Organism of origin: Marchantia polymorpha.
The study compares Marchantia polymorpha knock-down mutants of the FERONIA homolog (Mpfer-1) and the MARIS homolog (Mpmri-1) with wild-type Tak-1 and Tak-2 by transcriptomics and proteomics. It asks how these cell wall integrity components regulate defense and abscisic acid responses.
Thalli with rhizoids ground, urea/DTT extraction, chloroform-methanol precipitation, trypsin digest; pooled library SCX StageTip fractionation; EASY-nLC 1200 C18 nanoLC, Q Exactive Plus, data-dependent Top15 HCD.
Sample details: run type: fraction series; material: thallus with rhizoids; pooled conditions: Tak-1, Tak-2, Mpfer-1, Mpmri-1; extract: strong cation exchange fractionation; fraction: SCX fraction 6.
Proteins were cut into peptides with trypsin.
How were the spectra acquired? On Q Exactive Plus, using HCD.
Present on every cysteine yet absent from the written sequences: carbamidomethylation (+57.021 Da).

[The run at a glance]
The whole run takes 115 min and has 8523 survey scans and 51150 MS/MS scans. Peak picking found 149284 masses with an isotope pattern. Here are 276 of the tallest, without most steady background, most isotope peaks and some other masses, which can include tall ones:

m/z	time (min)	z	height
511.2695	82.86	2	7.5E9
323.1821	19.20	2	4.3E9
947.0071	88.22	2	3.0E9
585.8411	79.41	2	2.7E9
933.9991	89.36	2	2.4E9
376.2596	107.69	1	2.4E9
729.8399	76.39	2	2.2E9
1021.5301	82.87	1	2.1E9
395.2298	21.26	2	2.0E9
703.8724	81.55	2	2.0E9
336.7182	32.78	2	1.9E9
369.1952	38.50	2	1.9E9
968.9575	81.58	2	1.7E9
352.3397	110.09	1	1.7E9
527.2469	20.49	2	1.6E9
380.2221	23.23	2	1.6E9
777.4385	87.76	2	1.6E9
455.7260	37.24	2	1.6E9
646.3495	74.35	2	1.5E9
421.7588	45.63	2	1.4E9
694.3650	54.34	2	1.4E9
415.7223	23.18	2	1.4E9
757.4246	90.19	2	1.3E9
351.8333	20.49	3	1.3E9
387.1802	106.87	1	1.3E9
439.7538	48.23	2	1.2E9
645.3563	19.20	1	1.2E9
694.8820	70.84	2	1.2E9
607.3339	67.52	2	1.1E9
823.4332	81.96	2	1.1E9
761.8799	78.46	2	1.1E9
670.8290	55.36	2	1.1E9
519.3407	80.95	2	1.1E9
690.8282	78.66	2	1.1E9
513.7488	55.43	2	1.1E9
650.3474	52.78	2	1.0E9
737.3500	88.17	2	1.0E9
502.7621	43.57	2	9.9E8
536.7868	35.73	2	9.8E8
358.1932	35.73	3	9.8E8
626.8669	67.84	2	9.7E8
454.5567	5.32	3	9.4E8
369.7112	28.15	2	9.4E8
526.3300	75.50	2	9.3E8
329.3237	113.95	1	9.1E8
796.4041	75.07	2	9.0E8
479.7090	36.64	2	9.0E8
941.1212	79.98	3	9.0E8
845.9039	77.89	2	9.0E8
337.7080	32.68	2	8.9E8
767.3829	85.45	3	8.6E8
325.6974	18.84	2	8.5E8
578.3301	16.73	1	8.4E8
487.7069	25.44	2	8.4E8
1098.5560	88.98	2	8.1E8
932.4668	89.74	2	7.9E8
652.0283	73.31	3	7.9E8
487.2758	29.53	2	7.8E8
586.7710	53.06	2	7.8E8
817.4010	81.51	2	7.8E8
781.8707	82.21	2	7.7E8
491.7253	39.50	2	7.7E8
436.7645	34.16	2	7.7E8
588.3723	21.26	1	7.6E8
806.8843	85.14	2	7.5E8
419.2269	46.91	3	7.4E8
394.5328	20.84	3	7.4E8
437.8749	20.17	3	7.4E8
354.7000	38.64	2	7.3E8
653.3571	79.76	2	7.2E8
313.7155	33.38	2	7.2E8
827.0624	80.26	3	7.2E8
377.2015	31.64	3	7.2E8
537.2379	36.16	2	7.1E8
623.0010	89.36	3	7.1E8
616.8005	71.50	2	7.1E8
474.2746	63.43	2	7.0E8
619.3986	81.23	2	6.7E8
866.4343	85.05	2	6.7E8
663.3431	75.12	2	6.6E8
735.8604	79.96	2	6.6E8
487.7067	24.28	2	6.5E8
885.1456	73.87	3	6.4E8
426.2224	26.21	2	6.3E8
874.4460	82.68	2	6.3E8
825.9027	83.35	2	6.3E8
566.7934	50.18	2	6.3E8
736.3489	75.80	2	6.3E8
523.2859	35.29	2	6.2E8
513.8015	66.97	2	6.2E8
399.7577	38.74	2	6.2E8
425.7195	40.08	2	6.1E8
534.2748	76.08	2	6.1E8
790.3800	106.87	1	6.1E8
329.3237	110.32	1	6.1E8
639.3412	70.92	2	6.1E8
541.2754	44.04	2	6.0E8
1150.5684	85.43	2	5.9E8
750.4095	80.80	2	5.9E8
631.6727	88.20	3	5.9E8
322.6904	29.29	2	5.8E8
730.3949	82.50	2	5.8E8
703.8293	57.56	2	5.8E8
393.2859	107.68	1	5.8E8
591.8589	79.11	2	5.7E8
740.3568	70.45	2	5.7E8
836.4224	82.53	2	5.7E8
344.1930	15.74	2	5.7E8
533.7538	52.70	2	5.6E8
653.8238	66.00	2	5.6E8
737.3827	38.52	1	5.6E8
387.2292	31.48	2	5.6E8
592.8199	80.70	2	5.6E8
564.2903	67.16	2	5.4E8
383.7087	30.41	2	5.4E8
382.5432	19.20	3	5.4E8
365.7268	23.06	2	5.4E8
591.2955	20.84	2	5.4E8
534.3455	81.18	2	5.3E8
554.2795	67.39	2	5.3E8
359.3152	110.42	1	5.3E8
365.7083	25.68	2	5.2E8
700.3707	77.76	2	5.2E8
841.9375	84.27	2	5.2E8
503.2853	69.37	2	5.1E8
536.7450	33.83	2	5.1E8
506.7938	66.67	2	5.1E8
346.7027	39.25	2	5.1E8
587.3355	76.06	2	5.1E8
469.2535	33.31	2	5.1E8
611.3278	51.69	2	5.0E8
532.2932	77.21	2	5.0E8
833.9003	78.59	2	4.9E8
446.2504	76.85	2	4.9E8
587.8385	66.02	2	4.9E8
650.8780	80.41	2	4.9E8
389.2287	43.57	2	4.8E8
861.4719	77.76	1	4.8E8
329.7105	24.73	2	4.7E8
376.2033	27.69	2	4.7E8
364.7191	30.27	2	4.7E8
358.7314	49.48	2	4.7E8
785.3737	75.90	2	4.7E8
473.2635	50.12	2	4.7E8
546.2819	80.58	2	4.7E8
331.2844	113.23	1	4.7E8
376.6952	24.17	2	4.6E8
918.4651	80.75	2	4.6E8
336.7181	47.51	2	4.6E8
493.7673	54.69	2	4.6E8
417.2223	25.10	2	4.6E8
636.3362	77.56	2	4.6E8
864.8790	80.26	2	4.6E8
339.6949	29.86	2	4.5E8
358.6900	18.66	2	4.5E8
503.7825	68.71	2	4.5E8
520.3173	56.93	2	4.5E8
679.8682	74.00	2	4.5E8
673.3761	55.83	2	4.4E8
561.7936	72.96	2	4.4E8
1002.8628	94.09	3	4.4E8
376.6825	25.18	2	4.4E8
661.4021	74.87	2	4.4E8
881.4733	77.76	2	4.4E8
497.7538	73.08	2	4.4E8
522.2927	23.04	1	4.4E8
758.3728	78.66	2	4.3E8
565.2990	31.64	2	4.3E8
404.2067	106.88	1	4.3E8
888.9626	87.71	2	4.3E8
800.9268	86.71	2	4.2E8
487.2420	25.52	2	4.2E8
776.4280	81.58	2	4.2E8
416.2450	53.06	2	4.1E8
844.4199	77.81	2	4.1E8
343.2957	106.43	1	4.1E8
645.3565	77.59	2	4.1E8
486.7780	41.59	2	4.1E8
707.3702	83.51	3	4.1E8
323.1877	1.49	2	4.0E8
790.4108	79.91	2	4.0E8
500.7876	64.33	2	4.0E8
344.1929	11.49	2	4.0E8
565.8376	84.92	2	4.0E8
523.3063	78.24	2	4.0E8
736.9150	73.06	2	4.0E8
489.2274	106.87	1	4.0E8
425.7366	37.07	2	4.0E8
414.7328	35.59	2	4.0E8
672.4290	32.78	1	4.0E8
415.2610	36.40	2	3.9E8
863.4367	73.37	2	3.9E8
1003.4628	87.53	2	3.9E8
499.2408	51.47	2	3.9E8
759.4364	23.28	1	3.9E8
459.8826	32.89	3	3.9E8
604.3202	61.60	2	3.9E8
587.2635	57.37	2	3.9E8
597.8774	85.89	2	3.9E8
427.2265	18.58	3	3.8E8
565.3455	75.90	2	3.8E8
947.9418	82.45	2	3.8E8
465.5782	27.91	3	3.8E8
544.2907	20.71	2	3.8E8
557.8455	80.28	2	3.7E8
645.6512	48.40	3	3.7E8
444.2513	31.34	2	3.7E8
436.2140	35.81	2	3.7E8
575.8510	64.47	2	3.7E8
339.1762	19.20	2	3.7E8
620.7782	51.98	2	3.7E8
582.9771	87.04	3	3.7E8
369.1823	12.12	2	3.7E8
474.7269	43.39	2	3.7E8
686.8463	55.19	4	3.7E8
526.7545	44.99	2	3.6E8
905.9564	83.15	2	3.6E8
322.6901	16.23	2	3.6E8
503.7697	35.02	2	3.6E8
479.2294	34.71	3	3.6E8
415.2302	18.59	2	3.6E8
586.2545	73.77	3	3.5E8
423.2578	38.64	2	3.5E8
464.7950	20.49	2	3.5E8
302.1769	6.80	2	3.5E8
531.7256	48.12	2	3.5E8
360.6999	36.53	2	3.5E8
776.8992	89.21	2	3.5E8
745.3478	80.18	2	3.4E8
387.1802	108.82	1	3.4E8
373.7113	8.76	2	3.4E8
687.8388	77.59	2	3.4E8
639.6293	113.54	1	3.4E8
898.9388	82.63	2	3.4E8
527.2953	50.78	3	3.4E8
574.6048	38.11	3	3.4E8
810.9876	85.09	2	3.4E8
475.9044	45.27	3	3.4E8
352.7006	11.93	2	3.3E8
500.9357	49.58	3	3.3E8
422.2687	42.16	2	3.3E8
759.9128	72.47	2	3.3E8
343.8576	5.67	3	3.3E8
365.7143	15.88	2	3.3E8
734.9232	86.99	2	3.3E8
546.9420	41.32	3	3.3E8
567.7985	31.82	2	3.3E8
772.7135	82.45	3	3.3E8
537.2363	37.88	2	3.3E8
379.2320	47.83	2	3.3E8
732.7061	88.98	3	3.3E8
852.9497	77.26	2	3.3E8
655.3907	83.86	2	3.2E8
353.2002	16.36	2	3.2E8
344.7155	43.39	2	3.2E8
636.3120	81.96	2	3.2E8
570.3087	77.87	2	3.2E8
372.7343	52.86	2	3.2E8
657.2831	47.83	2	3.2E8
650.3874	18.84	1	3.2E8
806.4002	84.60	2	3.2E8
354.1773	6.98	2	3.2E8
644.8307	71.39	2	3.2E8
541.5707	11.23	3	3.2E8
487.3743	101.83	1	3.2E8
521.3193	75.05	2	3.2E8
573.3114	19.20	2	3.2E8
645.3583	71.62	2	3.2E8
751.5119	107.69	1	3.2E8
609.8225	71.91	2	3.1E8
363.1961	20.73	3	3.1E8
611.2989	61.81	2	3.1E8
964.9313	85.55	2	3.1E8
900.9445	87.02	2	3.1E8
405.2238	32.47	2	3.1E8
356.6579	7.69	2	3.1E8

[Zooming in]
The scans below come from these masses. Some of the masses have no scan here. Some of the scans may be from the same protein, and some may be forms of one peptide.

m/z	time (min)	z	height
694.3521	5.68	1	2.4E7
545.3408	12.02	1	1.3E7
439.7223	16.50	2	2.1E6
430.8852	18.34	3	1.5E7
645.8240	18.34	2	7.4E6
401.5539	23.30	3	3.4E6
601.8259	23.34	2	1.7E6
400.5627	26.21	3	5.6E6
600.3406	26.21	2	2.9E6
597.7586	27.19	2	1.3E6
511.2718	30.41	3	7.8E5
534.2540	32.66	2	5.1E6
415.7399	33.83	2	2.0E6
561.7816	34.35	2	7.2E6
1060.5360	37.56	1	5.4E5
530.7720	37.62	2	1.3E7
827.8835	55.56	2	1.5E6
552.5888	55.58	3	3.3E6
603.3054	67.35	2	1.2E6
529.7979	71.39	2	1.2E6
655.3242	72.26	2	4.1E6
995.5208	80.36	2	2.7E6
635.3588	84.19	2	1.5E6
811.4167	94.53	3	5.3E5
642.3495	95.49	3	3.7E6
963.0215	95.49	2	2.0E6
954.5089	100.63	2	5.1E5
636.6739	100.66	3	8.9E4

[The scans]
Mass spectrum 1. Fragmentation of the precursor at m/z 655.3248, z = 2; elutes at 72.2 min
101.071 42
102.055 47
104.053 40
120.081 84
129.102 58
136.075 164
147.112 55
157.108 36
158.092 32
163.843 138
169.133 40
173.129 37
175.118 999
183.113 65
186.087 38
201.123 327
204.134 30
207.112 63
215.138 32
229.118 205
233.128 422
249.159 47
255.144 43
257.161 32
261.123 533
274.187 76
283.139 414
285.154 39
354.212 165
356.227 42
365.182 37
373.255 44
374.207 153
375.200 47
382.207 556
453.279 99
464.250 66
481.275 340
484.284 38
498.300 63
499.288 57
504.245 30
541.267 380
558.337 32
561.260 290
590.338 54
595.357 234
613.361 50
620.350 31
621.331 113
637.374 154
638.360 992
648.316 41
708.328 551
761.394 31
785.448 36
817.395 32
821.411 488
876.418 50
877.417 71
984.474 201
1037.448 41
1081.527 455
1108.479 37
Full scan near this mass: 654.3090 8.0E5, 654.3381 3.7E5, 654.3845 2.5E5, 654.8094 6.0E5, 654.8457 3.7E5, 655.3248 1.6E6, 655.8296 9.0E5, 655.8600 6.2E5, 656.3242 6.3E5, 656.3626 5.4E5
Candidate peptides: {"VEPYIFGEAER": "high"}
From: EF-hand domain-containing protein (AXG93_4201s1330, A0A176WD80)
Interpreted peaks: 102.055 -> E immonium; 120.081 -> F immonium; 136.075 -> Y immonium; 157.108 -> y(1)-H2O; 158.092 -> y(1)-NH3; 175.118 -> y(1); 201.123 -> a(2); 229.118 -> b(2); 233.128 -> int(PY-CO); 261.123 -> int(PY); 374.207 -> int(PYI); 375.200 -> y(3); 504.245 -> y(4); 541.267 -> y(9) 2+; 561.260 -> y(5); 708.328 -> y(6); 821.411 -> y(7); 984.474 -> y(8); 1081.527 -> y(9)

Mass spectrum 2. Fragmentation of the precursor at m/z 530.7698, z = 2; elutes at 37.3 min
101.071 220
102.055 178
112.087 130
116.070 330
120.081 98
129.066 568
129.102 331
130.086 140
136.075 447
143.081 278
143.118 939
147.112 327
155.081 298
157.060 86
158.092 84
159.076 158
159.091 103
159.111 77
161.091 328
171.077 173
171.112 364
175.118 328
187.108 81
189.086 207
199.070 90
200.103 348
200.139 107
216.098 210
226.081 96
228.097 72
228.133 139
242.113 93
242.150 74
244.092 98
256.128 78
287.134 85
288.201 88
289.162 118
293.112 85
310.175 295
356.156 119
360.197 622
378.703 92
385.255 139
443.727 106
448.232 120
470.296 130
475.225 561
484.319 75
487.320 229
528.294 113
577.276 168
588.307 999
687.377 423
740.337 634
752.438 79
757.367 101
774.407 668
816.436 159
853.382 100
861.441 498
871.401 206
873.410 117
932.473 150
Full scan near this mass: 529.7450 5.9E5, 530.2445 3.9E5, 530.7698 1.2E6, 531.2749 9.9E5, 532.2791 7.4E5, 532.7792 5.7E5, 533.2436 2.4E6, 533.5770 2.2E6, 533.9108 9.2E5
Candidate peptides: {"GAASSVLDAGGR": "fairly high"}
From: EF-hand domain-containing protein (AXG93_4201s1330, A0A176WD80)
Interpreted peaks: 101.071 -> a(2); 112.087 -> R-NH3 immonium; 129.066 -> b(2); 158.092 -> y(1)-NH3; 175.118 -> y(1); 200.103 -> b(3); 244.092 -> int(DAG); 287.134 -> b(4); 289.162 -> y(3); 356.156 -> b(5)-H2O; 360.197 -> y(4); 378.703 -> y(8)-H2O 2+; 475.225 -> y(5); 588.307 -> y(6); 687.377 -> y(7); 774.407 -> y(8); 861.441 -> y(9); 932.473 -> y(10)

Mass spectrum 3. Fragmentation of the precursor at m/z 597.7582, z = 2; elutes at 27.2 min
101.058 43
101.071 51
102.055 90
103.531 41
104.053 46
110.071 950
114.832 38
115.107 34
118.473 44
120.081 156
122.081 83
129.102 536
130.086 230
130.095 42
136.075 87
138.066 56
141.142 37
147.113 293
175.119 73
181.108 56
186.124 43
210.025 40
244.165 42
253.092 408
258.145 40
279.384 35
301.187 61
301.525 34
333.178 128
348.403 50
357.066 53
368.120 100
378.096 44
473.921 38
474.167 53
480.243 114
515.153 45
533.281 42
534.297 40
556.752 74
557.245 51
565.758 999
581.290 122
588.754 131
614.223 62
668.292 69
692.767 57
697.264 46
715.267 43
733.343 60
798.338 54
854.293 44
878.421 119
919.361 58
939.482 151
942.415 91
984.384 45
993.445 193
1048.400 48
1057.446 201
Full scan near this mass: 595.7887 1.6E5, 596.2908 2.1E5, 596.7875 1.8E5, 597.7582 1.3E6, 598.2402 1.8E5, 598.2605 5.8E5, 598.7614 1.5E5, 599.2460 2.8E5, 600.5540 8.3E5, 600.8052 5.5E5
Candidate peptides: {"HDDM(+15.99)VTFGEK": "high"}
From: Uncharacterized protein (AXG93_4201s1430, A0A176WD93)
Interpreted peaks: 102.055 -> E immonium; 104.053 -> M immonium; 110.071 -> H immonium; 120.081 -> F immonium; 129.102 -> y(1)-H2O; 130.086 -> y(1)-NH3; 147.113 -> y(1); 253.092 -> b(2); 258.145 -> y(2)-H2O; 333.178 -> y(3); 368.120 -> b(3); 378.096 -> int(DDM(+15.99)); 480.243 -> y(4); 515.153 -> b(4); 565.758 -> prec-CH4SO 2+; 581.290 -> y(5); 588.754 -> prec-H2O 2+; 614.223 -> b(5); 697.264 -> b(6)-H2O; 715.267 -> b(6); 798.338 -> b(7)-CH4SO; 878.421 -> y(8)-CH4SO; 919.361 -> b(8); 942.415 -> y(8); 993.445 -> y(9)-CH4SO; 1048.400 -> b(9); 1057.446 -> y(9)

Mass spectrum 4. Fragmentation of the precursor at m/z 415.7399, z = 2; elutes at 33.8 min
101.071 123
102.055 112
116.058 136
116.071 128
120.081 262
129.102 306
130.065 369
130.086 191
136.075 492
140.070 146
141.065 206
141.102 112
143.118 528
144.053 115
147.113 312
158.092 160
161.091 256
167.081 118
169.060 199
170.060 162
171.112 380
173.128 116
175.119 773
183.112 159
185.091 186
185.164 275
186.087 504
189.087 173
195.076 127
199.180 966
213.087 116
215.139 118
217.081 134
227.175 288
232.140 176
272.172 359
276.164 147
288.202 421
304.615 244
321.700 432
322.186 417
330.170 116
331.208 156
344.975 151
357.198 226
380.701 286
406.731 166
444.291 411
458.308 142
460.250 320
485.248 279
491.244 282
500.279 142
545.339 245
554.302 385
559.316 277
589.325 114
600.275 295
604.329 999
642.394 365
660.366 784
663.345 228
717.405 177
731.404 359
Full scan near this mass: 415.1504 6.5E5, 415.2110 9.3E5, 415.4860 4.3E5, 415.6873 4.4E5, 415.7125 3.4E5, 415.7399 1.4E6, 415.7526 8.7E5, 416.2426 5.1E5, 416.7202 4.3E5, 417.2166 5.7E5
Candidate peptides: {"TSPSLIGR": "fairly high"}
From: Uncharacterized protein (AXG93_4201s1430, A0A176WD93)
Interpreted peaks: 158.092 -> y(1)-NH3; 161.091 -> a(2); 175.119 -> y(1); 189.087 -> b(2); 232.140 -> y(2); 321.700 -> y(6) 2+; 406.731 -> prec-H2O 2+; 458.308 -> y(4); 545.339 -> y(5); 642.394 -> y(6)

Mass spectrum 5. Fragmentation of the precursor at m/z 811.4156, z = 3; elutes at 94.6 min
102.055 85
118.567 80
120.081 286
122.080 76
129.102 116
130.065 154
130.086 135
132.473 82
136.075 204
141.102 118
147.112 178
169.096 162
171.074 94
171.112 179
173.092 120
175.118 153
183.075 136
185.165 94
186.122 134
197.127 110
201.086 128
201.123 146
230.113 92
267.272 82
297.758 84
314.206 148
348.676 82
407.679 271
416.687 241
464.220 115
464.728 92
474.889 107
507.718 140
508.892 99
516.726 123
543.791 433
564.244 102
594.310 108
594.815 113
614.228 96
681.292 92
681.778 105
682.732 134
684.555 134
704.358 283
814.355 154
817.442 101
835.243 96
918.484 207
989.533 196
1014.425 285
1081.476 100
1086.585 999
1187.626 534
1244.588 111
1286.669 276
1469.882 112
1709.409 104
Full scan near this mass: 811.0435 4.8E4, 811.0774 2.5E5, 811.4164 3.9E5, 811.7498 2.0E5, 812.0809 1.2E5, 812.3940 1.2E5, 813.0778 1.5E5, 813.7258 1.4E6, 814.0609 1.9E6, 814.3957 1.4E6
Candidate peptides: unknown

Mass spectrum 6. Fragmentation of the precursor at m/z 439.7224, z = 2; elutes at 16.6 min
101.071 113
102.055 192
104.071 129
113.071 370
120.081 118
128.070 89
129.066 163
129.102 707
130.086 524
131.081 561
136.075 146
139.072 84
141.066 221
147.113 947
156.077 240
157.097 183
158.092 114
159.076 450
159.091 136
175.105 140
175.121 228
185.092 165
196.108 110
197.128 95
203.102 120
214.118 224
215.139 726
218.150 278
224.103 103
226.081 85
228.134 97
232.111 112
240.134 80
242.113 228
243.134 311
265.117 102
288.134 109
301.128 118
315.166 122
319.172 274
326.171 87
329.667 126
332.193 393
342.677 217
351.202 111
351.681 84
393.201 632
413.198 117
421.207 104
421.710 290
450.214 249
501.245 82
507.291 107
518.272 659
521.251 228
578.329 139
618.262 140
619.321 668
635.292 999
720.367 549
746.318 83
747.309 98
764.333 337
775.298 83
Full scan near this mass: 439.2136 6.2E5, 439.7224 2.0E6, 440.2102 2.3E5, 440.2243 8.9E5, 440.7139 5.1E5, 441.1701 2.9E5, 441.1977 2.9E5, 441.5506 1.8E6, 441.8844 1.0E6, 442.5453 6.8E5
Candidate peptides: {"GTTTWNAK": "high"}
From: EF-hand domain-containing protein (AXG93_4201s1330, A0A176WD80)
Interpreted peaks: 129.102 -> y(1)-H2O; 130.086 -> y(1)-NH3; 131.081 -> a(2); 141.066 -> b(2)-H2O; 147.113 -> y(1); 159.076 -> b(2); 159.091 -> W immonium; 218.150 -> y(2); 242.113 -> b(3)-H2O; 315.166 -> y(3)-NH3; 332.193 -> y(3); 351.681 -> y(6)-H2O 2+; 501.245 -> y(4)-NH3; 518.272 -> y(4); 619.321 -> y(5); 720.367 -> y(6)

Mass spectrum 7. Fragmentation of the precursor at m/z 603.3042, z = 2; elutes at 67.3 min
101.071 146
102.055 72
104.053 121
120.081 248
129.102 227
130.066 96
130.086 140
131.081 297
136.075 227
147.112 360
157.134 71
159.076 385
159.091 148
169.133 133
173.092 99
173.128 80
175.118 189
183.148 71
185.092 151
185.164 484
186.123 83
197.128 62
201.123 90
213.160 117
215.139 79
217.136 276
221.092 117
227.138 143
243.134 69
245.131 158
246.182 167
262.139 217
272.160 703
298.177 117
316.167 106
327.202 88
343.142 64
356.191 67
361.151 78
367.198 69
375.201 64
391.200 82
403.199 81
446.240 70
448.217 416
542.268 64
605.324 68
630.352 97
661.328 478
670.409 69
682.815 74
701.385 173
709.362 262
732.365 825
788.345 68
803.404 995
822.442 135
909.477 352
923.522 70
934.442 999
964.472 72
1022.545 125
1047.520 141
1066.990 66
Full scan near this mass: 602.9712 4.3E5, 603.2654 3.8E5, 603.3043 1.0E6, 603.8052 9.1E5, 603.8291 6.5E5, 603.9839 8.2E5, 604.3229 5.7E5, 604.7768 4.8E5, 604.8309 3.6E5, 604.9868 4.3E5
Candidate peptides: {"SAIMAAGGVWDK": "high"}
From: EF-hand domain-containing protein (AXG93_4201s1330, A0A176WD80)
Interpreted peaks: 104.053 -> M immonium; 129.102 -> y(1)-H2O; 130.086 -> y(1)-NH3; 131.081 -> a(2); 147.112 -> y(1); 159.076 -> b(2); 159.091 -> W immonium; 217.136 -> int(IM-CO); 245.131 -> int(IM); 262.139 -> y(2); 272.160 -> b(3); 316.167 -> int(AIM); 403.199 -> b(4); 448.217 -> y(3); 661.328 -> y(6); 732.365 -> y(7); 803.404 -> y(8); 934.442 -> y(9); 1047.520 -> y(10)

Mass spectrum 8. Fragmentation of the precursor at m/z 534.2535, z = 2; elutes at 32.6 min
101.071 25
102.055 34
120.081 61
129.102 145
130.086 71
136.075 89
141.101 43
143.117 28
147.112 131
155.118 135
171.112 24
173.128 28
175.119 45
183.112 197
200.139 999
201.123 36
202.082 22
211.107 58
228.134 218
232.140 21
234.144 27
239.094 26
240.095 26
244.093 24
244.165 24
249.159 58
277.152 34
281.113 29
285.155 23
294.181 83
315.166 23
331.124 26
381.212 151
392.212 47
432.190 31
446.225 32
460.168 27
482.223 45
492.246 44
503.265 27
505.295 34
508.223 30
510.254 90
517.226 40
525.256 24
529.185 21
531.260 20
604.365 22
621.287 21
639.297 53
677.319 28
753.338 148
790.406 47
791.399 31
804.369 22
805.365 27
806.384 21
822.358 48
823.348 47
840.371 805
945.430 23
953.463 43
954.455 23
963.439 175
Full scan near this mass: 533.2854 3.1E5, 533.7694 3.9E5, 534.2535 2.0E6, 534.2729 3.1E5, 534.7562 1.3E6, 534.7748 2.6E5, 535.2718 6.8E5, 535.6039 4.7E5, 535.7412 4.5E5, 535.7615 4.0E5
Candidate peptides: {"NLSNEESFK": "high"}
From: Uncharacterized protein (AXG93_4201s1430, A0A176WD93)
Interpreted peaks: 102.055 -> E immonium; 120.081 -> F immonium; 129.102 -> y(1)-H2O; 130.086 -> y(1)-NH3; 147.112 -> y(1); 173.128 -> int(LS-CO); 183.112 -> int(LS-H2O); 200.139 -> a(2); 201.123 -> int(LS); 202.082 -> int(SN); 211.107 -> b(2)-NH3; 228.134 -> b(2); 244.093 -> int(NE); 277.152 -> y(2)-NH3; 294.181 -> y(2); 315.166 -> b(3); 331.124 -> int(SNE); 381.212 -> y(3); 460.168 -> int(SNEE); 492.246 -> y(4)-H2O; 510.254 -> y(4); 621.287 -> y(5)-H2O; 639.297 -> y(5); 753.338 -> y(6); 822.358 -> y(7)-H2O; 823.348 -> y(7)-NH3; 840.371 -> y(7); 953.463 -> y(8)

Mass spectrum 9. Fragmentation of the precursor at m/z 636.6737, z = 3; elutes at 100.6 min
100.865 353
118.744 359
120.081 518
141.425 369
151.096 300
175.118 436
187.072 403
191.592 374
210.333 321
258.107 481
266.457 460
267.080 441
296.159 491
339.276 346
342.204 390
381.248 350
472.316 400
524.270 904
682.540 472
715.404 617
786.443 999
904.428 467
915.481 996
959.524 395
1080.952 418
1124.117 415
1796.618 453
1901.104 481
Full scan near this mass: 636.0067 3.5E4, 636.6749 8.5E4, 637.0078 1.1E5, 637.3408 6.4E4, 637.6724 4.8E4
Candidate peptides: {"(-17.03)-QALLDVADALEANEALIR": "fairly high"}
From: Uncharacterized protein (AXG93_4201s1430, A0A176WD93)
Interpreted peaks: 175.118 -> y(1); 258.107 -> int(ADA); 296.159 -> b(3); 342.204 -> int(LLD); 472.316 -> y(4); 524.270 -> b(5); 715.404 -> y(6); 786.443 -> y(7); 915.481 -> y(8)

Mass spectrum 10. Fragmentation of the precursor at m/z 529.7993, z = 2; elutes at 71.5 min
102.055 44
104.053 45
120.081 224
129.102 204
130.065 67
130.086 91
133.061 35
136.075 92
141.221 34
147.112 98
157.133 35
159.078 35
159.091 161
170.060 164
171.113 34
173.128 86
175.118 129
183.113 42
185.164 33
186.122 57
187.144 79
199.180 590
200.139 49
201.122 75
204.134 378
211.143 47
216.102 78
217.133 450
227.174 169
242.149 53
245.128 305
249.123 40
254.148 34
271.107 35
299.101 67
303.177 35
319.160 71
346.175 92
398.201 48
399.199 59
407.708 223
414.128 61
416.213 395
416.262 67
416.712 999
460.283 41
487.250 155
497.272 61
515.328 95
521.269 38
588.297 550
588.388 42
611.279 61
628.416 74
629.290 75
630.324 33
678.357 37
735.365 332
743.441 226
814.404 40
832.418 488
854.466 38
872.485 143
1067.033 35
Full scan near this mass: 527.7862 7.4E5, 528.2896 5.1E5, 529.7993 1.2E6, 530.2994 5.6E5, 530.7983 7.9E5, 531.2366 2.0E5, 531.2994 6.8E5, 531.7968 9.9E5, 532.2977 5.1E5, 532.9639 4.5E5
Candidate peptides: {"LLPFTAPDGK": "high"}
From: THIF-type NAD/FAD binding fold domain-containing protein (AXG93_2891s1350, A0A176WLS2)
Interpreted peaks: 120.081 -> F immonium; 129.102 -> y(1)-H2O; 130.086 -> y(1)-NH3; 147.112 -> y(1); 186.122 -> y(2)-H2O; 199.180 -> a(2); 204.134 -> y(2); 211.143 -> int(LP); 217.133 -> int(PF-CO); 227.174 -> b(2); 245.128 -> int(PF); 249.123 -> int(FT); 319.160 -> y(3); 346.175 -> int(PFT); 398.201 -> y(4)-H2O; 407.708 -> y(8)-H2O 2+; 416.213 -> y(4); 416.712 -> y(8) 2+; 487.250 -> y(5); 588.297 -> y(6); 629.290 -> int(PFTAPD); 735.365 -> y(7); 814.404 -> y(8)-H2O; 832.418 -> y(8)

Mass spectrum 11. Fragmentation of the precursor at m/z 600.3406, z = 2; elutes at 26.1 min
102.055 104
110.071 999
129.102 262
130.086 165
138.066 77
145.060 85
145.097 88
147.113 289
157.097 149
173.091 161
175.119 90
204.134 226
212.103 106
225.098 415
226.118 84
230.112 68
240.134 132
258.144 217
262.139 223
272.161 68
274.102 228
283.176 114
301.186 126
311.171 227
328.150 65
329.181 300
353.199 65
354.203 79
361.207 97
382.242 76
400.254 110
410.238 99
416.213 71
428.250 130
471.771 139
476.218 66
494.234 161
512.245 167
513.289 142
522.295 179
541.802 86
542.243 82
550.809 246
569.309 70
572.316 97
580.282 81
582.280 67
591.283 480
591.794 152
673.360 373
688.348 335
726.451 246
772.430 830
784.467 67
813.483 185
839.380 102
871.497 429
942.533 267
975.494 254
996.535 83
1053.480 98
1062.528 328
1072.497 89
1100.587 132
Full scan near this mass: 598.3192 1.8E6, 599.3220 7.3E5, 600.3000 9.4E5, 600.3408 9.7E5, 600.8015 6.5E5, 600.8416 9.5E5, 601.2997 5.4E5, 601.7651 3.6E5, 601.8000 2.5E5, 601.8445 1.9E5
Candidate peptides: {"VGTAVVTRPDGK": "high"}
From: Uncharacterized protein (AXG93_4201s1430, A0A176WD93)
Interpreted peaks: 129.102 -> a(2); 130.086 -> y(1)-NH3; 145.097 -> int(TA-CO); 147.113 -> y(1); 157.097 -> b(2); 173.091 -> int(TA); 204.134 -> y(2); 212.103 -> int(GTA-H2O); 230.112 -> int(GTA); 240.134 -> b(3)-H2O; 258.144 -> b(3); 272.161 -> int(TAV); 301.186 -> a(4); 311.171 -> b(4)-H2O; 329.181 -> b(4); 400.254 -> a(5); 410.238 -> b(5)-H2O; 416.213 -> y(4); 428.250 -> b(5); 471.771 -> y(9) 2+; 513.289 -> y(10)-H2O 2+; 522.295 -> y(10) 2+; 541.802 -> y(11)-H2O 2+; 550.809 -> y(11) 2+; 572.316 -> y(5); 673.360 -> y(6); 772.430 -> y(7); 784.467 -> b(8); 871.497 -> y(8); 942.533 -> y(9)
Probably co-isolated: HSSSLPTEVDK, charge 2, m/z 600.30; its peaks: 225.098 -> b(2); 262.139 -> y(2); 361.207 -> y(3); 512.245 -> b(5); 688.348 -> y(6); 975.494 -> y(9); 1053.480 -> b(10); 1062.528 -> y(10)

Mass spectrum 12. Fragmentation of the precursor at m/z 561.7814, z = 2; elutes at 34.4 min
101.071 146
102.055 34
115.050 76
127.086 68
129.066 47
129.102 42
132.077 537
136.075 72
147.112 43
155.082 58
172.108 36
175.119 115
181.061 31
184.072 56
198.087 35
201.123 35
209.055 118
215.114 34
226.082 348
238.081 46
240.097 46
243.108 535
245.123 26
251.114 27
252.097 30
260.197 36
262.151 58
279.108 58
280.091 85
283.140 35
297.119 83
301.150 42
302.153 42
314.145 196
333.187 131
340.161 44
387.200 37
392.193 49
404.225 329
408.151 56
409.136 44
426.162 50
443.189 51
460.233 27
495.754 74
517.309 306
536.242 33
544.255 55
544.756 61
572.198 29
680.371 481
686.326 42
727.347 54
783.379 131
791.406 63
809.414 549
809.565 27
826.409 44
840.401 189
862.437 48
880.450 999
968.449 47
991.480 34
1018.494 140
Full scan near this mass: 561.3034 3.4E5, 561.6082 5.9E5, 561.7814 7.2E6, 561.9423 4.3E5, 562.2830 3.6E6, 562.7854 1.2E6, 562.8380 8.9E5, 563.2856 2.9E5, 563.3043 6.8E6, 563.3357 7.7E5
Candidate peptides: {"NQAEYLAASR": "high"}
From: EF-hand domain-containing protein (AXG93_4201s1330, A0A176WD80)
Interpreted peaks: 101.071 -> Q immonium; 102.055 -> E immonium; 136.075 -> Y immonium; 175.119 -> y(1); 215.114 -> a(2); 226.082 -> b(2)-NH3; 243.108 -> b(2); 245.123 -> y(2)-NH3; 262.151 -> y(2); 297.119 -> b(3)-NH3; 314.145 -> b(3); 333.187 -> y(3); 387.200 -> y(4)-NH3; 404.225 -> y(4); 426.162 -> b(4)-NH3; 443.189 -> b(4); 495.754 -> y(9)-H2O 2+; 517.309 -> y(5); 680.371 -> y(6); 791.406 -> y(7)-H2O; 809.414 -> y(7); 862.437 -> y(8)-H2O; 880.450 -> y(8); 991.480 -> y(9)-NH3

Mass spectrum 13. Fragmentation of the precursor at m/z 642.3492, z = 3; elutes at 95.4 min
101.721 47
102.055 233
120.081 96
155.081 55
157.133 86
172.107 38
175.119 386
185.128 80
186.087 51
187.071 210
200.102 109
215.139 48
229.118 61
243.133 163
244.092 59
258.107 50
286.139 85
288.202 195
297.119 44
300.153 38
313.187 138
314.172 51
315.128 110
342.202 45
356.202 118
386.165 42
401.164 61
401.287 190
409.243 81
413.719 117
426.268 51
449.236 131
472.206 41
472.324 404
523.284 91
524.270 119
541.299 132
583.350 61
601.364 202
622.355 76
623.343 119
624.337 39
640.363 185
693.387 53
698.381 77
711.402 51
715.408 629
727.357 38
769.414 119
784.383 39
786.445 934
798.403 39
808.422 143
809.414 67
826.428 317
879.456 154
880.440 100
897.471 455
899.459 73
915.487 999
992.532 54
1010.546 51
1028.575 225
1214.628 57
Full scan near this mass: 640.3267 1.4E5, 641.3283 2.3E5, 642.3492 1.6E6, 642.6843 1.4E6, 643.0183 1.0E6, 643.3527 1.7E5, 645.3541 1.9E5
Compared with scan 9, this peptide measures about 17.03 Da heavier. Recurring here: scan 9's y(1), y(4), y(6), y(7) and y(8). Moved by the same mass: that scan's b(3) to 313.187, b(5) to 541.299.
Candidate peptides: {"QALLDVADALEANEALIR": "high"}
From: Uncharacterized protein (AXG93_4201s1430, A0A176WD93)
Interpreted peaks: 102.055 -> E immonium; 157.133 -> int(AL-CO); 172.107 -> a(2); 175.119 -> y(1); 185.128 -> int(AL); 186.087 -> int(AN); 187.071 -> int(AD); 200.102 -> b(2); 215.139 -> int(LE-CO); 229.118 -> int(LD); 243.133 -> int(LE); 244.092 -> int(NE); 258.107 -> int(ADA); 286.139 -> int(DVA); 288.202 -> y(2); 297.119 -> int(EAN-H2O); 300.153 -> int(DAL); 313.187 -> b(3); 314.172 -> int(ALE); 315.128 -> int(EAN); 342.202 -> int(LLD); 386.165 -> int(ANEA); 401.164 -> int(DVAD); 401.287 -> y(3); 409.243 -> b(4)-NH3; 426.268 -> b(4); 472.324 -> y(4); 523.284 -> b(5)-H2O; 524.270 -> b(5)-NH3; 541.299 -> b(5); 583.350 -> y(5)-H2O; 601.364 -> y(5); 622.355 -> b(6)-H2O; 623.343 -> b(6)-NH3; 640.363 -> b(6); 693.387 -> b(7)-H2O; 698.381 -> y(6)-NH3; 711.402 -> b(7); 715.408 -> y(6); 769.414 -> y(7)-NH3; 786.445 -> y(7); 808.422 -> b(8)-H2O; 826.428 -> b(8); 879.456 -> b(9)-H2O; 880.440 -> b(9)-NH3; 897.471 -> b(9); 915.487 -> y(8); 992.532 -> b(10)-H2O; 1010.546 -> b(10); 1028.575 -> y(9); 1214.628 -> y(11)

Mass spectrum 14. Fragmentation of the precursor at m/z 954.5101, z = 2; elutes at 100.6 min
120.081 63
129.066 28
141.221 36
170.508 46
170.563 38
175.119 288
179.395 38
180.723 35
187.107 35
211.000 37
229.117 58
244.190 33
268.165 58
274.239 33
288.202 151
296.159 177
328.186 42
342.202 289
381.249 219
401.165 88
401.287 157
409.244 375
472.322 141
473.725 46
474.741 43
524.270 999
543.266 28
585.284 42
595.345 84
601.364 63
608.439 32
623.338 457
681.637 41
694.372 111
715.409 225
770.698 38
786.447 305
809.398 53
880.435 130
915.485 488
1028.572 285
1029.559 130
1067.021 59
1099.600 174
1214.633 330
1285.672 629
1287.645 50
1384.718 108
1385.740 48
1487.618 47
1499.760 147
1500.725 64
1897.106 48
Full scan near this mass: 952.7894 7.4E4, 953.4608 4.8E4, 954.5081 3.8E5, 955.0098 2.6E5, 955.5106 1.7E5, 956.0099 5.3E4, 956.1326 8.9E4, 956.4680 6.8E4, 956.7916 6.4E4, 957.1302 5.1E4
Same neutral mass as scan 9, in a different charge state and at about the same time. The peaks in common include scan 9's b(3), b(5), y(1), y(4), y(6), y(7) and y(8).
Candidate peptides: {"(-17.03)-QALLDVADALEANEALIR": "high"}
From: Uncharacterized protein (AXG93_4201s1430, A0A176WD93)
Interpreted peaks: 175.119 -> y(1); 229.117 -> int(LD); 268.165 -> a(3); 288.202 -> y(2); 296.159 -> b(3); 328.186 -> int(LDV); 342.202 -> int(LLD); 381.249 -> a(4); 401.165 -> int(DVAD); 401.287 -> y(3); 409.244 -> b(4); 472.322 -> y(4); 524.270 -> b(5); 595.345 -> a(6); 601.364 -> y(5); 623.338 -> b(6); 694.372 -> b(7); 715.409 -> y(6); 786.447 -> y(7); 809.398 -> b(8); 880.435 -> b(9); 915.485 -> y(8); 1028.572 -> y(9); 1099.600 -> y(10); 1214.633 -> y(11); 1285.672 -> y(12); 1499.760 -> y(14)

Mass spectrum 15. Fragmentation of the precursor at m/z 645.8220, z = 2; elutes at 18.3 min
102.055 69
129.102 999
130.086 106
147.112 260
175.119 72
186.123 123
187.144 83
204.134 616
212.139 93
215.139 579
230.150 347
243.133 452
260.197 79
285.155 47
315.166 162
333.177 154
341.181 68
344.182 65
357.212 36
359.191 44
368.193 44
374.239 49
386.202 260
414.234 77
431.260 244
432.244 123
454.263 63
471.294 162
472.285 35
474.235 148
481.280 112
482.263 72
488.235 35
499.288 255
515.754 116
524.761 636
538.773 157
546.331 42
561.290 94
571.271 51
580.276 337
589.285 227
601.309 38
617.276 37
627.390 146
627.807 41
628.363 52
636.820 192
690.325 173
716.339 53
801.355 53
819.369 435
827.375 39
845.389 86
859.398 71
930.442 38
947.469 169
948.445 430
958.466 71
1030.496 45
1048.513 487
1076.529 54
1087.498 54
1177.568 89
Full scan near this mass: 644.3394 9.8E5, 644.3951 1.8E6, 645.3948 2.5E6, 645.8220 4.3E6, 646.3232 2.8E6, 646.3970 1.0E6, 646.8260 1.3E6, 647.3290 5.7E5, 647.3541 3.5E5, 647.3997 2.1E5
Candidate peptides: {"IETKEEEVEGK": "high"}
From: EF-hand domain-containing protein (AXG93_4201s1330, A0A176WD80)
Interpreted peaks: 102.055 -> E immonium; 129.102 -> y(1)-H2O; 130.086 -> y(1)-NH3; 147.112 -> y(1); 186.123 -> y(2)-H2O; 204.134 -> y(2); 212.139 -> int(TK-H2O); 215.139 -> a(2); 230.150 -> int(TK); 243.133 -> b(2); 315.166 -> y(3)-H2O; 333.177 -> y(3); 341.181 -> int(ETK-H2O); 344.182 -> b(3); 359.191 -> int(ETK); 414.234 -> y(4)-H2O; 432.244 -> y(4); 454.263 -> b(4)-H2O; 472.285 -> b(4); 474.235 -> y(8) 2+; 488.235 -> int(ETKE); 515.754 -> y(9)-H2O 2+; 524.761 -> y(9) 2+; 561.290 -> y(5); 580.276 -> y(10)-H2O 2+; 589.285 -> y(10) 2+; 601.309 -> b(5); 636.820 -> prec-H2O 2+; 690.325 -> y(6); 801.355 -> y(7)-H2O; 819.369 -> y(7); 859.398 -> b(7); 930.442 -> y(8)-NH3; 947.469 -> y(8); 958.466 -> b(8); 1030.496 -> y(9)-H2O; 1048.513 -> y(9); 1087.498 -> b(9); 1177.568 -> y(10)

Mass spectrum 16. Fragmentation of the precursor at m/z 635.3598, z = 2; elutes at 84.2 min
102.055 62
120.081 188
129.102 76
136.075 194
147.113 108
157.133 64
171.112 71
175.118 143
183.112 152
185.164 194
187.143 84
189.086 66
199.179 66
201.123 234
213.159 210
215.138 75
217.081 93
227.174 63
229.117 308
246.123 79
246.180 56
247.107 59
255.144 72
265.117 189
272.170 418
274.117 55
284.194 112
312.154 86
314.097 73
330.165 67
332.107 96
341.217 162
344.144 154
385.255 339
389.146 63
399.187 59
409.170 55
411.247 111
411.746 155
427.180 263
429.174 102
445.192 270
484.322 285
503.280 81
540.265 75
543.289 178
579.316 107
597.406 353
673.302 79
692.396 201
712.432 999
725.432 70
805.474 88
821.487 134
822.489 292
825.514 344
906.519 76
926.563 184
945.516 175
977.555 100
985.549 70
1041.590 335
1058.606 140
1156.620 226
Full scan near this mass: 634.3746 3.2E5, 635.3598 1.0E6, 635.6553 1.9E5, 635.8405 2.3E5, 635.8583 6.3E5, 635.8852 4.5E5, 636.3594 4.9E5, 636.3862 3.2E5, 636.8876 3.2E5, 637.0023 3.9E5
Candidate peptides: {"LDDTIDLVIPR": "fairly high"}
From: Uncharacterized protein (AXG93_4201s1430, A0A176WD93)
Interpreted peaks: 175.118 -> y(1); 185.164 -> int(LV-CO); 187.143 -> int(TI-CO); 189.086 -> int(DT-CO); 201.123 -> a(2); 213.159 -> int(LV); 215.138 -> int(TI); 217.081 -> int(DT); 229.117 -> b(2); 255.144 -> y(2)-NH3; 272.170 -> y(2); 312.154 -> int(DTI-H2O); 314.097 -> int(DDT-H2O); 330.165 -> int(DTI); 332.107 -> int(DDT); 344.144 -> b(3); 385.255 -> y(3); 427.180 -> b(4)-H2O; 445.192 -> b(4); 484.322 -> y(4); 540.265 -> b(5)-H2O; 597.406 -> y(5); 673.302 -> b(6); 712.432 -> y(6); 825.514 -> y(7); 926.563 -> y(8); 1041.590 -> y(9); 1156.620 -> y(10)

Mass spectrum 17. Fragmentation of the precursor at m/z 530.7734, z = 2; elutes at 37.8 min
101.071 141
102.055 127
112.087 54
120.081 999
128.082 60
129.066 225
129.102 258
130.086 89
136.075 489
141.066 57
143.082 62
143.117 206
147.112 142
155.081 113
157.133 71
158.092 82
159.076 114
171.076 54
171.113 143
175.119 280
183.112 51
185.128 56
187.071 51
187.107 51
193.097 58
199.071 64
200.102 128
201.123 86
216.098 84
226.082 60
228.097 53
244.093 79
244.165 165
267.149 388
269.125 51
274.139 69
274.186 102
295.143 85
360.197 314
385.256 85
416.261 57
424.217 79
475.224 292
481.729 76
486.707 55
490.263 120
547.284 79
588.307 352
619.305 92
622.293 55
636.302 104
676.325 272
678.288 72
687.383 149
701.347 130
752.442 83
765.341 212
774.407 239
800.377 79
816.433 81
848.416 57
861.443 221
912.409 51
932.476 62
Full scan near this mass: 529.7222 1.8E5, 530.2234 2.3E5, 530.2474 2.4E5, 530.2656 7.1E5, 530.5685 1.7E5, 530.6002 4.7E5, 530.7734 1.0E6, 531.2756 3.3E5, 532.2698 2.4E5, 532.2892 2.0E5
The same precursor as scan 2. The peaks in common include that scan's y(1), y(4), y(5), y(6), y(7), y(8), y(9) and y(10).
Candidate peptides: {"GAASSVLDAGGR": "high"}
From: EF-hand domain-containing protein (AXG93_4201s1330, A0A176WD80)
Interpreted peaks: 101.071 -> a(2); 112.087 -> R-NH3 immonium; 129.066 -> b(2); 158.092 -> y(1)-NH3; 175.119 -> y(1); 200.102 -> b(3); 244.093 -> int(DAG); 269.125 -> b(4)-H2O; 274.139 -> int(SSV); 360.197 -> y(4); 475.224 -> y(5); 588.307 -> y(6); 687.383 -> y(7); 701.347 -> b(8); 774.407 -> y(8); 861.443 -> y(9); 932.476 -> y(10)
Probably co-isolated: IKDAEENLGESEVR, charge 3, m/z 530.26; its peaks: 274.186 -> y(2); 490.263 -> y(4); 619.305 -> y(5); 676.325 -> y(6); 800.377 -> b(7)

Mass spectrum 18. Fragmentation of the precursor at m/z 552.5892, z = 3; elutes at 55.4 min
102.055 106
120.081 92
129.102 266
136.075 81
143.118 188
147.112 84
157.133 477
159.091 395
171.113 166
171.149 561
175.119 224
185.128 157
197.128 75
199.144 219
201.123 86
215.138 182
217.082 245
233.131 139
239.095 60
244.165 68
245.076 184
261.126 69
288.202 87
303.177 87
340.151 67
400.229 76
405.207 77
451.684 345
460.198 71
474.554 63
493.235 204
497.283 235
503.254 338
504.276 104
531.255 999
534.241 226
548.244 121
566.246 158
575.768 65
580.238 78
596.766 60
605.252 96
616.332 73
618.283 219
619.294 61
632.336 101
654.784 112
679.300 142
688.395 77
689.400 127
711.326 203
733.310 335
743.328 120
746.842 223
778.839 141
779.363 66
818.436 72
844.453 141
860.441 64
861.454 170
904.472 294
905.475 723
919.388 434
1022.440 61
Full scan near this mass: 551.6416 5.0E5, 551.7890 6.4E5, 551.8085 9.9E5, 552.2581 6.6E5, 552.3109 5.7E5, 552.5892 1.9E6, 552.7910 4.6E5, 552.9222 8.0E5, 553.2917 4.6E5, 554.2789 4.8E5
Candidate peptides: {"DEIFKDVEGEGSSSR selected as M+1": "medium"}
From: EF-hand domain-containing protein (AXG93_4201s1330, A0A176WD80), if the peptide is right
Interpreted peaks: 102.055 -> E immonium; 120.081 -> F immonium; 175.119 -> y(1); 217.082 -> a(2); 245.076 -> b(2); 340.151 -> y(7) 2+; 493.235 -> y(5); 575.768 -> y(11) 2+; 605.252 -> y(6)-NH3; 679.300 -> y(7); 1022.440 -> y(10)

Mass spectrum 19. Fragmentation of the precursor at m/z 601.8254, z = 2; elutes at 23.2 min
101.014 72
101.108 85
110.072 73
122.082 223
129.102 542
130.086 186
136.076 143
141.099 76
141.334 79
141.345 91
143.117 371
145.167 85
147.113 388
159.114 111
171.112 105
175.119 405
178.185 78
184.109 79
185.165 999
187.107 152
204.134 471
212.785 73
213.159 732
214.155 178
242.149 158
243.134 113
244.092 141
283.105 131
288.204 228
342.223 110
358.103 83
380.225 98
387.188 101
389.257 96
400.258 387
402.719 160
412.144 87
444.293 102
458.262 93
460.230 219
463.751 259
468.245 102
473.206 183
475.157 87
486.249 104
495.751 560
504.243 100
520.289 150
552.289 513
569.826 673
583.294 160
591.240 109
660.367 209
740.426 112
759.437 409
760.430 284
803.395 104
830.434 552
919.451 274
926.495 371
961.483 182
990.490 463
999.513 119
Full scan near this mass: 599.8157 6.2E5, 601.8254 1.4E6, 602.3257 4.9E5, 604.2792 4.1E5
Candidate peptides: {"VLADM(+15.99)KEPVGK": "high"}
From: Uncharacterized protein (AXG93_4201s1430, A0A176WD93)
Interpreted peaks: 101.108 -> K immonium; 129.102 -> y(1)-H2O; 130.086 -> y(1)-NH3; 147.113 -> y(1); 185.165 -> a(2); 187.107 -> y(2)-NH3; 204.134 -> y(2); 213.159 -> b(2); 400.258 -> y(4); 402.719 -> y(7) 2+; 460.230 -> y(8) 2+; 463.751 -> y(9)-CH4SO 2+; 495.751 -> y(9) 2+; 520.289 -> y(10)-CH4SO 2+; 552.289 -> y(10) 2+; 569.826 -> prec-CH4SO 2+; 740.426 -> y(7)-CH4SO; 803.395 -> b(7); 919.451 -> y(8); 926.495 -> y(9)-CH4SO; 990.490 -> y(9); 999.513 -> b(9)

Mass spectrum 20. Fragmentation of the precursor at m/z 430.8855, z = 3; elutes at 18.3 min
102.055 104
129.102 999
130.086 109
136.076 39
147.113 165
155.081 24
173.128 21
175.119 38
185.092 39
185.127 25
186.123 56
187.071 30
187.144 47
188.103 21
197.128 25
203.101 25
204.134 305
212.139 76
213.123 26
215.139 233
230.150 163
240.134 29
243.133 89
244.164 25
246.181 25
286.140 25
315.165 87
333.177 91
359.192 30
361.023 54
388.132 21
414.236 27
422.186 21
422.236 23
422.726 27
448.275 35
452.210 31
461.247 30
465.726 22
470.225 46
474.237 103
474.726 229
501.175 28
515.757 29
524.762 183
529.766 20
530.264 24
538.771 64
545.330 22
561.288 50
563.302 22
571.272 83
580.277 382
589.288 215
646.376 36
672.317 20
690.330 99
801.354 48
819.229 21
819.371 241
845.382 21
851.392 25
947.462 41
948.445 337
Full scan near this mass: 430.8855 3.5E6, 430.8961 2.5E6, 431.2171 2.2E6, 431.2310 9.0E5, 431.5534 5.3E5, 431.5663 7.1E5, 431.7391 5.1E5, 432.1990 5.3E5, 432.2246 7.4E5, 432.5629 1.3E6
The same neutral mass as scan 15, in a different charge state and at about the same time. The peaks in common include that scan's y(3), y(5), y(6), y(7), y(8), y(8) 2+, y(9) 2+ and y(10) 2+.
Candidate peptides: {"IETKEEEVEGK": "high"}
From: EF-hand domain-containing protein (AXG93_4201s1330, A0A176WD80)
Interpreted peaks: 102.055 -> E immonium; 129.102 -> y(1)-H2O; 130.086 -> y(1)-NH3; 147.113 -> y(1); 186.123 -> y(2)-H2O; 187.071 -> int(EG); 204.134 -> y(2); 212.139 -> int(TK-H2O); 215.139 -> a(2); 230.150 -> int(TK); 243.133 -> b(2); 286.140 -> int(VEG); 315.165 -> y(3)-H2O; 333.177 -> y(3); 359.192 -> int(ETK); 388.132 -> int(EEE); 414.236 -> y(4)-H2O; 465.726 -> y(8)-NH3 2+; 474.237 -> y(8) 2+; 515.757 -> y(9)-H2O 2+; 524.762 -> y(9) 2+; 561.288 -> y(5); 580.277 -> y(10)-H2O 2+; 589.288 -> y(10) 2+; 672.317 -> y(6)-H2O; 690.330 -> y(6); 801.354 -> y(7)-H2O; 819.371 -> y(7); 947.462 -> y(8)
Probably co-isolated: ITKPCQDTTVK, charge 3, m/z 430.90; its peaks: 246.181 -> y(2); 448.275 -> y(4); 563.302 -> y(5); 851.392 -> y(7); 948.445 -> y(8)

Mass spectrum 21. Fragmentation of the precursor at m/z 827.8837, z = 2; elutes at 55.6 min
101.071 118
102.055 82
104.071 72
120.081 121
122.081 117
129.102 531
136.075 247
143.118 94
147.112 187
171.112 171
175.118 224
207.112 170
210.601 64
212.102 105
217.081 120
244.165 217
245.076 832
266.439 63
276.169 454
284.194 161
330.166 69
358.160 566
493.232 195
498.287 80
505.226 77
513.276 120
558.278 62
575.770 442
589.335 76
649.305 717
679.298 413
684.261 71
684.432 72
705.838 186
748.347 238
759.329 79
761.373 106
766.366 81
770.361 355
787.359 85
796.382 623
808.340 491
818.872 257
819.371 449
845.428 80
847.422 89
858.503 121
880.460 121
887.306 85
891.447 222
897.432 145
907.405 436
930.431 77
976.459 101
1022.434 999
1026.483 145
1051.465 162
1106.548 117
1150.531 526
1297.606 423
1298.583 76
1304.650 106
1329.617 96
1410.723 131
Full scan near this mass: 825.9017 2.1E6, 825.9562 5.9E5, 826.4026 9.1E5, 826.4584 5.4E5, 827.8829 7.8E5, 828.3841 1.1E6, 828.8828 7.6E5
Candidate peptides: {"DEIFKDVEGEGSSSR": "high"}
From: EF-hand domain-containing protein (AXG93_4201s1330, A0A176WD80)
Interpreted peaks: 102.055 -> E immonium; 120.081 -> F immonium; 175.118 -> y(1); 217.081 -> a(2); 245.076 -> b(2); 276.169 -> int(FK); 330.166 -> a(3); 358.160 -> b(3); 493.232 -> y(5); 505.226 -> b(4); 575.770 -> y(11) 2+; 649.305 -> y(12) 2+; 679.298 -> y(7); 705.838 -> y(13) 2+; 748.347 -> b(6); 761.373 -> y(14)-H2O 2+; 770.361 -> y(14) 2+; 808.340 -> y(8); 818.872 -> prec-H2O 2+; 819.371 -> prec-NH3 2+; 847.422 -> b(7); 907.405 -> y(9); 976.459 -> b(8); 1022.434 -> y(10); 1150.531 -> y(11); 1297.606 -> y(12)

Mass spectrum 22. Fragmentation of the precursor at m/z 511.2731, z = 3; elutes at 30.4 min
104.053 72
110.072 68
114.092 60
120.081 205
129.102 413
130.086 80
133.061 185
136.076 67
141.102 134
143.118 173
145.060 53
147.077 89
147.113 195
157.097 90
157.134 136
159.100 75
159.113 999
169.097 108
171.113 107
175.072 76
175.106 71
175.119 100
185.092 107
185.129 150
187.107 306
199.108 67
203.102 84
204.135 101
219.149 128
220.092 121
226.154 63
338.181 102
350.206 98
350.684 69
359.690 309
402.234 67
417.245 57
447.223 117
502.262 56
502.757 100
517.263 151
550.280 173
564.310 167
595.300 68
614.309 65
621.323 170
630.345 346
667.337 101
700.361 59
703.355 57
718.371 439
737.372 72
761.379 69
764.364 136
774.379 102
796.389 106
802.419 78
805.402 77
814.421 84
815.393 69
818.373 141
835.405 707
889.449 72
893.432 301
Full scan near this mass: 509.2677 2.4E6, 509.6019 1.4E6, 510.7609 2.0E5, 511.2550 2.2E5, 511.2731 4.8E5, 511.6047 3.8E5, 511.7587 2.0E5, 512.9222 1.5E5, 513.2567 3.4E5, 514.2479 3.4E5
Candidate peptides: {"SSDKVLPSPATNSTK": "fairly high"}
From: EF-hand domain-containing protein (AXG93_4201s1330, A0A176WD80)
Interpreted peaks: 129.102 -> y(1)-H2O; 130.086 -> y(1)-NH3; 147.077 -> a(2); 147.113 -> y(1); 175.072 -> b(2); 350.684 -> y(7)-H2O 2+; 359.690 -> y(7) 2+; 517.263 -> b(5); 550.280 -> y(5); 621.323 -> y(6); 630.345 -> b(6); 700.361 -> y(7)-H2O; 718.371 -> y(7); 805.402 -> y(8); 814.421 -> b(8)

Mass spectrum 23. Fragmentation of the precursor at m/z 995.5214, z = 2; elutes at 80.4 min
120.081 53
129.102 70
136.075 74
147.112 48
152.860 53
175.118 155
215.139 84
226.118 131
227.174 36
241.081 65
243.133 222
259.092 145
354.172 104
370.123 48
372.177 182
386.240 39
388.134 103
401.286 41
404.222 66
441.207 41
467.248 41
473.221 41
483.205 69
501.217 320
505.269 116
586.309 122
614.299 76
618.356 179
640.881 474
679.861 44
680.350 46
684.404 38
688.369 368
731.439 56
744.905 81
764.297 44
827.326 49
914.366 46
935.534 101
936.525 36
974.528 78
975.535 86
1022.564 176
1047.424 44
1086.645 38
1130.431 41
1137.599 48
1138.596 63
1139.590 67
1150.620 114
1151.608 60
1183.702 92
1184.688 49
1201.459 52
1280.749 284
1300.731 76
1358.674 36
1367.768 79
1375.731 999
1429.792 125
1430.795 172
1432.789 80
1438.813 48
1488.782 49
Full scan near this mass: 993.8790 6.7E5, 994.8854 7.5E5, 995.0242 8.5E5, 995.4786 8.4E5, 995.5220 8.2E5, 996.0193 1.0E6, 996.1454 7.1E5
Candidate peptides: {"IEEELPQQSGFILTTQR selected as M+1": "high"}
From: EF-hand domain-containing protein (AXG93_4201s1330, A0A176WD80)
Interpreted peaks: 120.081 -> F immonium; 175.118 -> y(1); 215.139 -> a(2); 226.118 -> int(PQ); 227.174 -> int(IL); 241.081 -> int(EE-H2O); 243.133 -> b(2); 259.092 -> int(EE); 370.123 -> int(EEE-H2O); 372.177 -> b(3); 388.134 -> int(EEE); 404.222 -> y(3); 441.207 -> int(PQQS); 473.221 -> a(4); 483.205 -> b(4)-H2O; 501.217 -> b(4); 505.269 -> y(4); 586.309 -> a(5); 614.299 -> b(5); 618.356 -> y(5); 679.861 -> y(12)-NH3 2+; 688.369 -> y(12) 2+; 731.439 -> y(6); 744.905 -> y(13) 2+; 935.534 -> y(8); 1022.564 -> y(9); 1150.620 -> y(10); 1375.731 -> y(12)

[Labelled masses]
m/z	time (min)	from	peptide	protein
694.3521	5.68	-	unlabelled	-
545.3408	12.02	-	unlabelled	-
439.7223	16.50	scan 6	GTTTWNAK	EF-hand domain-containing protein (A0A176WD80)
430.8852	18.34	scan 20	IETKEEEVEGK	EF-hand domain-containing protein (A0A176WD80)
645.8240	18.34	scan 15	IETKEEEVEGK	EF-hand domain-containing protein (A0A176WD80)
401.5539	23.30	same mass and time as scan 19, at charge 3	VLADM(+15.99)KEPVGK	Uncharacterized protein (A0A176WD93)
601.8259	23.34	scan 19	VLADM(+15.99)KEPVGK	Uncharacterized protein (A0A176WD93)
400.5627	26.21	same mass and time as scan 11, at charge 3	VGTAVVTRPDGK	Uncharacterized protein (A0A176WD93)
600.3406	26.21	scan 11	VGTAVVTRPDGK	Uncharacterized protein (A0A176WD93)
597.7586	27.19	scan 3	HDDM(+15.99)VTFGEK	Uncharacterized protein (A0A176WD93)
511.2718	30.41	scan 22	SSDKVLPSPATNSTK	EF-hand domain-containing protein (A0A176WD80)
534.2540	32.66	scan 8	NLSNEESFK	Uncharacterized protein (A0A176WD93)
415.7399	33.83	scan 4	TSPSLIGR	Uncharacterized protein (A0A176WD93)
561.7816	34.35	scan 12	NQAEYLAASR	EF-hand domain-containing protein (A0A176WD80)
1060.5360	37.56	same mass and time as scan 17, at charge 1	GAASSVLDAGGR	EF-hand domain-containing protein (A0A176WD80)
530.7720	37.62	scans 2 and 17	GAASSVLDAGGR	EF-hand domain-containing protein (A0A176WD80)
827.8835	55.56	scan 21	DEIFKDVEGEGSSSR	EF-hand domain-containing protein (A0A176WD80)
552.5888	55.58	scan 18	DEIFKDVEGEGSSSR selected as M+1 (uncertain)	EF-hand domain-containing protein (A0A176WD80), if the peptide is right
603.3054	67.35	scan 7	SAIMAAGGVWDK	EF-hand domain-containing protein (A0A176WD80)
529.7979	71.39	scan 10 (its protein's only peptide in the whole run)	LLPFTAPDGK	THIF-type NAD/FAD binding fold domain-containing protein (A0A176WLS2) (rests on one peptide)
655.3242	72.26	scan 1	VEPYIFGEAER	EF-hand domain-containing protein (A0A176WD80)
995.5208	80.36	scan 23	IEEELPQQSGFILTTQR selected as M+1	EF-hand domain-containing protein (A0A176WD80)
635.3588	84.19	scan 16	LDDTIDLVIPR	Uncharacterized protein (A0A176WD93)
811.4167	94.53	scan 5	unlabelled	-
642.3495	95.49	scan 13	QALLDVADALEANEALIR	Uncharacterized protein (A0A176WD93)
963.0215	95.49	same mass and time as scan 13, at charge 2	QALLDVADALEANEALIR	Uncharacterized protein (A0A176WD93)
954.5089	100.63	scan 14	(-17.03)-QALLDVADALEANEALIR	Uncharacterized protein (A0A176WD93)
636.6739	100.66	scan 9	(-17.03)-QALLDVADALEANEALIR	Uncharacterized protein (A0A176WD93)

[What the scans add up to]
- Scans 1, 2, 6, 7, 12, 15, 17, 20, 21, 22 and 23: 9 peptides of EF-hand domain-containing protein (AXG93_4201s1330, A0A176WD80). These scans cover residues 387-408, 641-651, 711-733, 775-786, 933-943, 951-967 and 1045-1059 of its 1302 residues. Scan 18 may belong here too.
- Scans 3, 4, 8, 9, 11, 13, 14, 16 and 19: 7 peptides of Uncharacterized protein (AXG93_4201s1430, A0A176WD93). These scans cover residues 196-207, 397-406, 494-511, 526-533, 550-560, 655-665 and 887-895 of its 909 residues.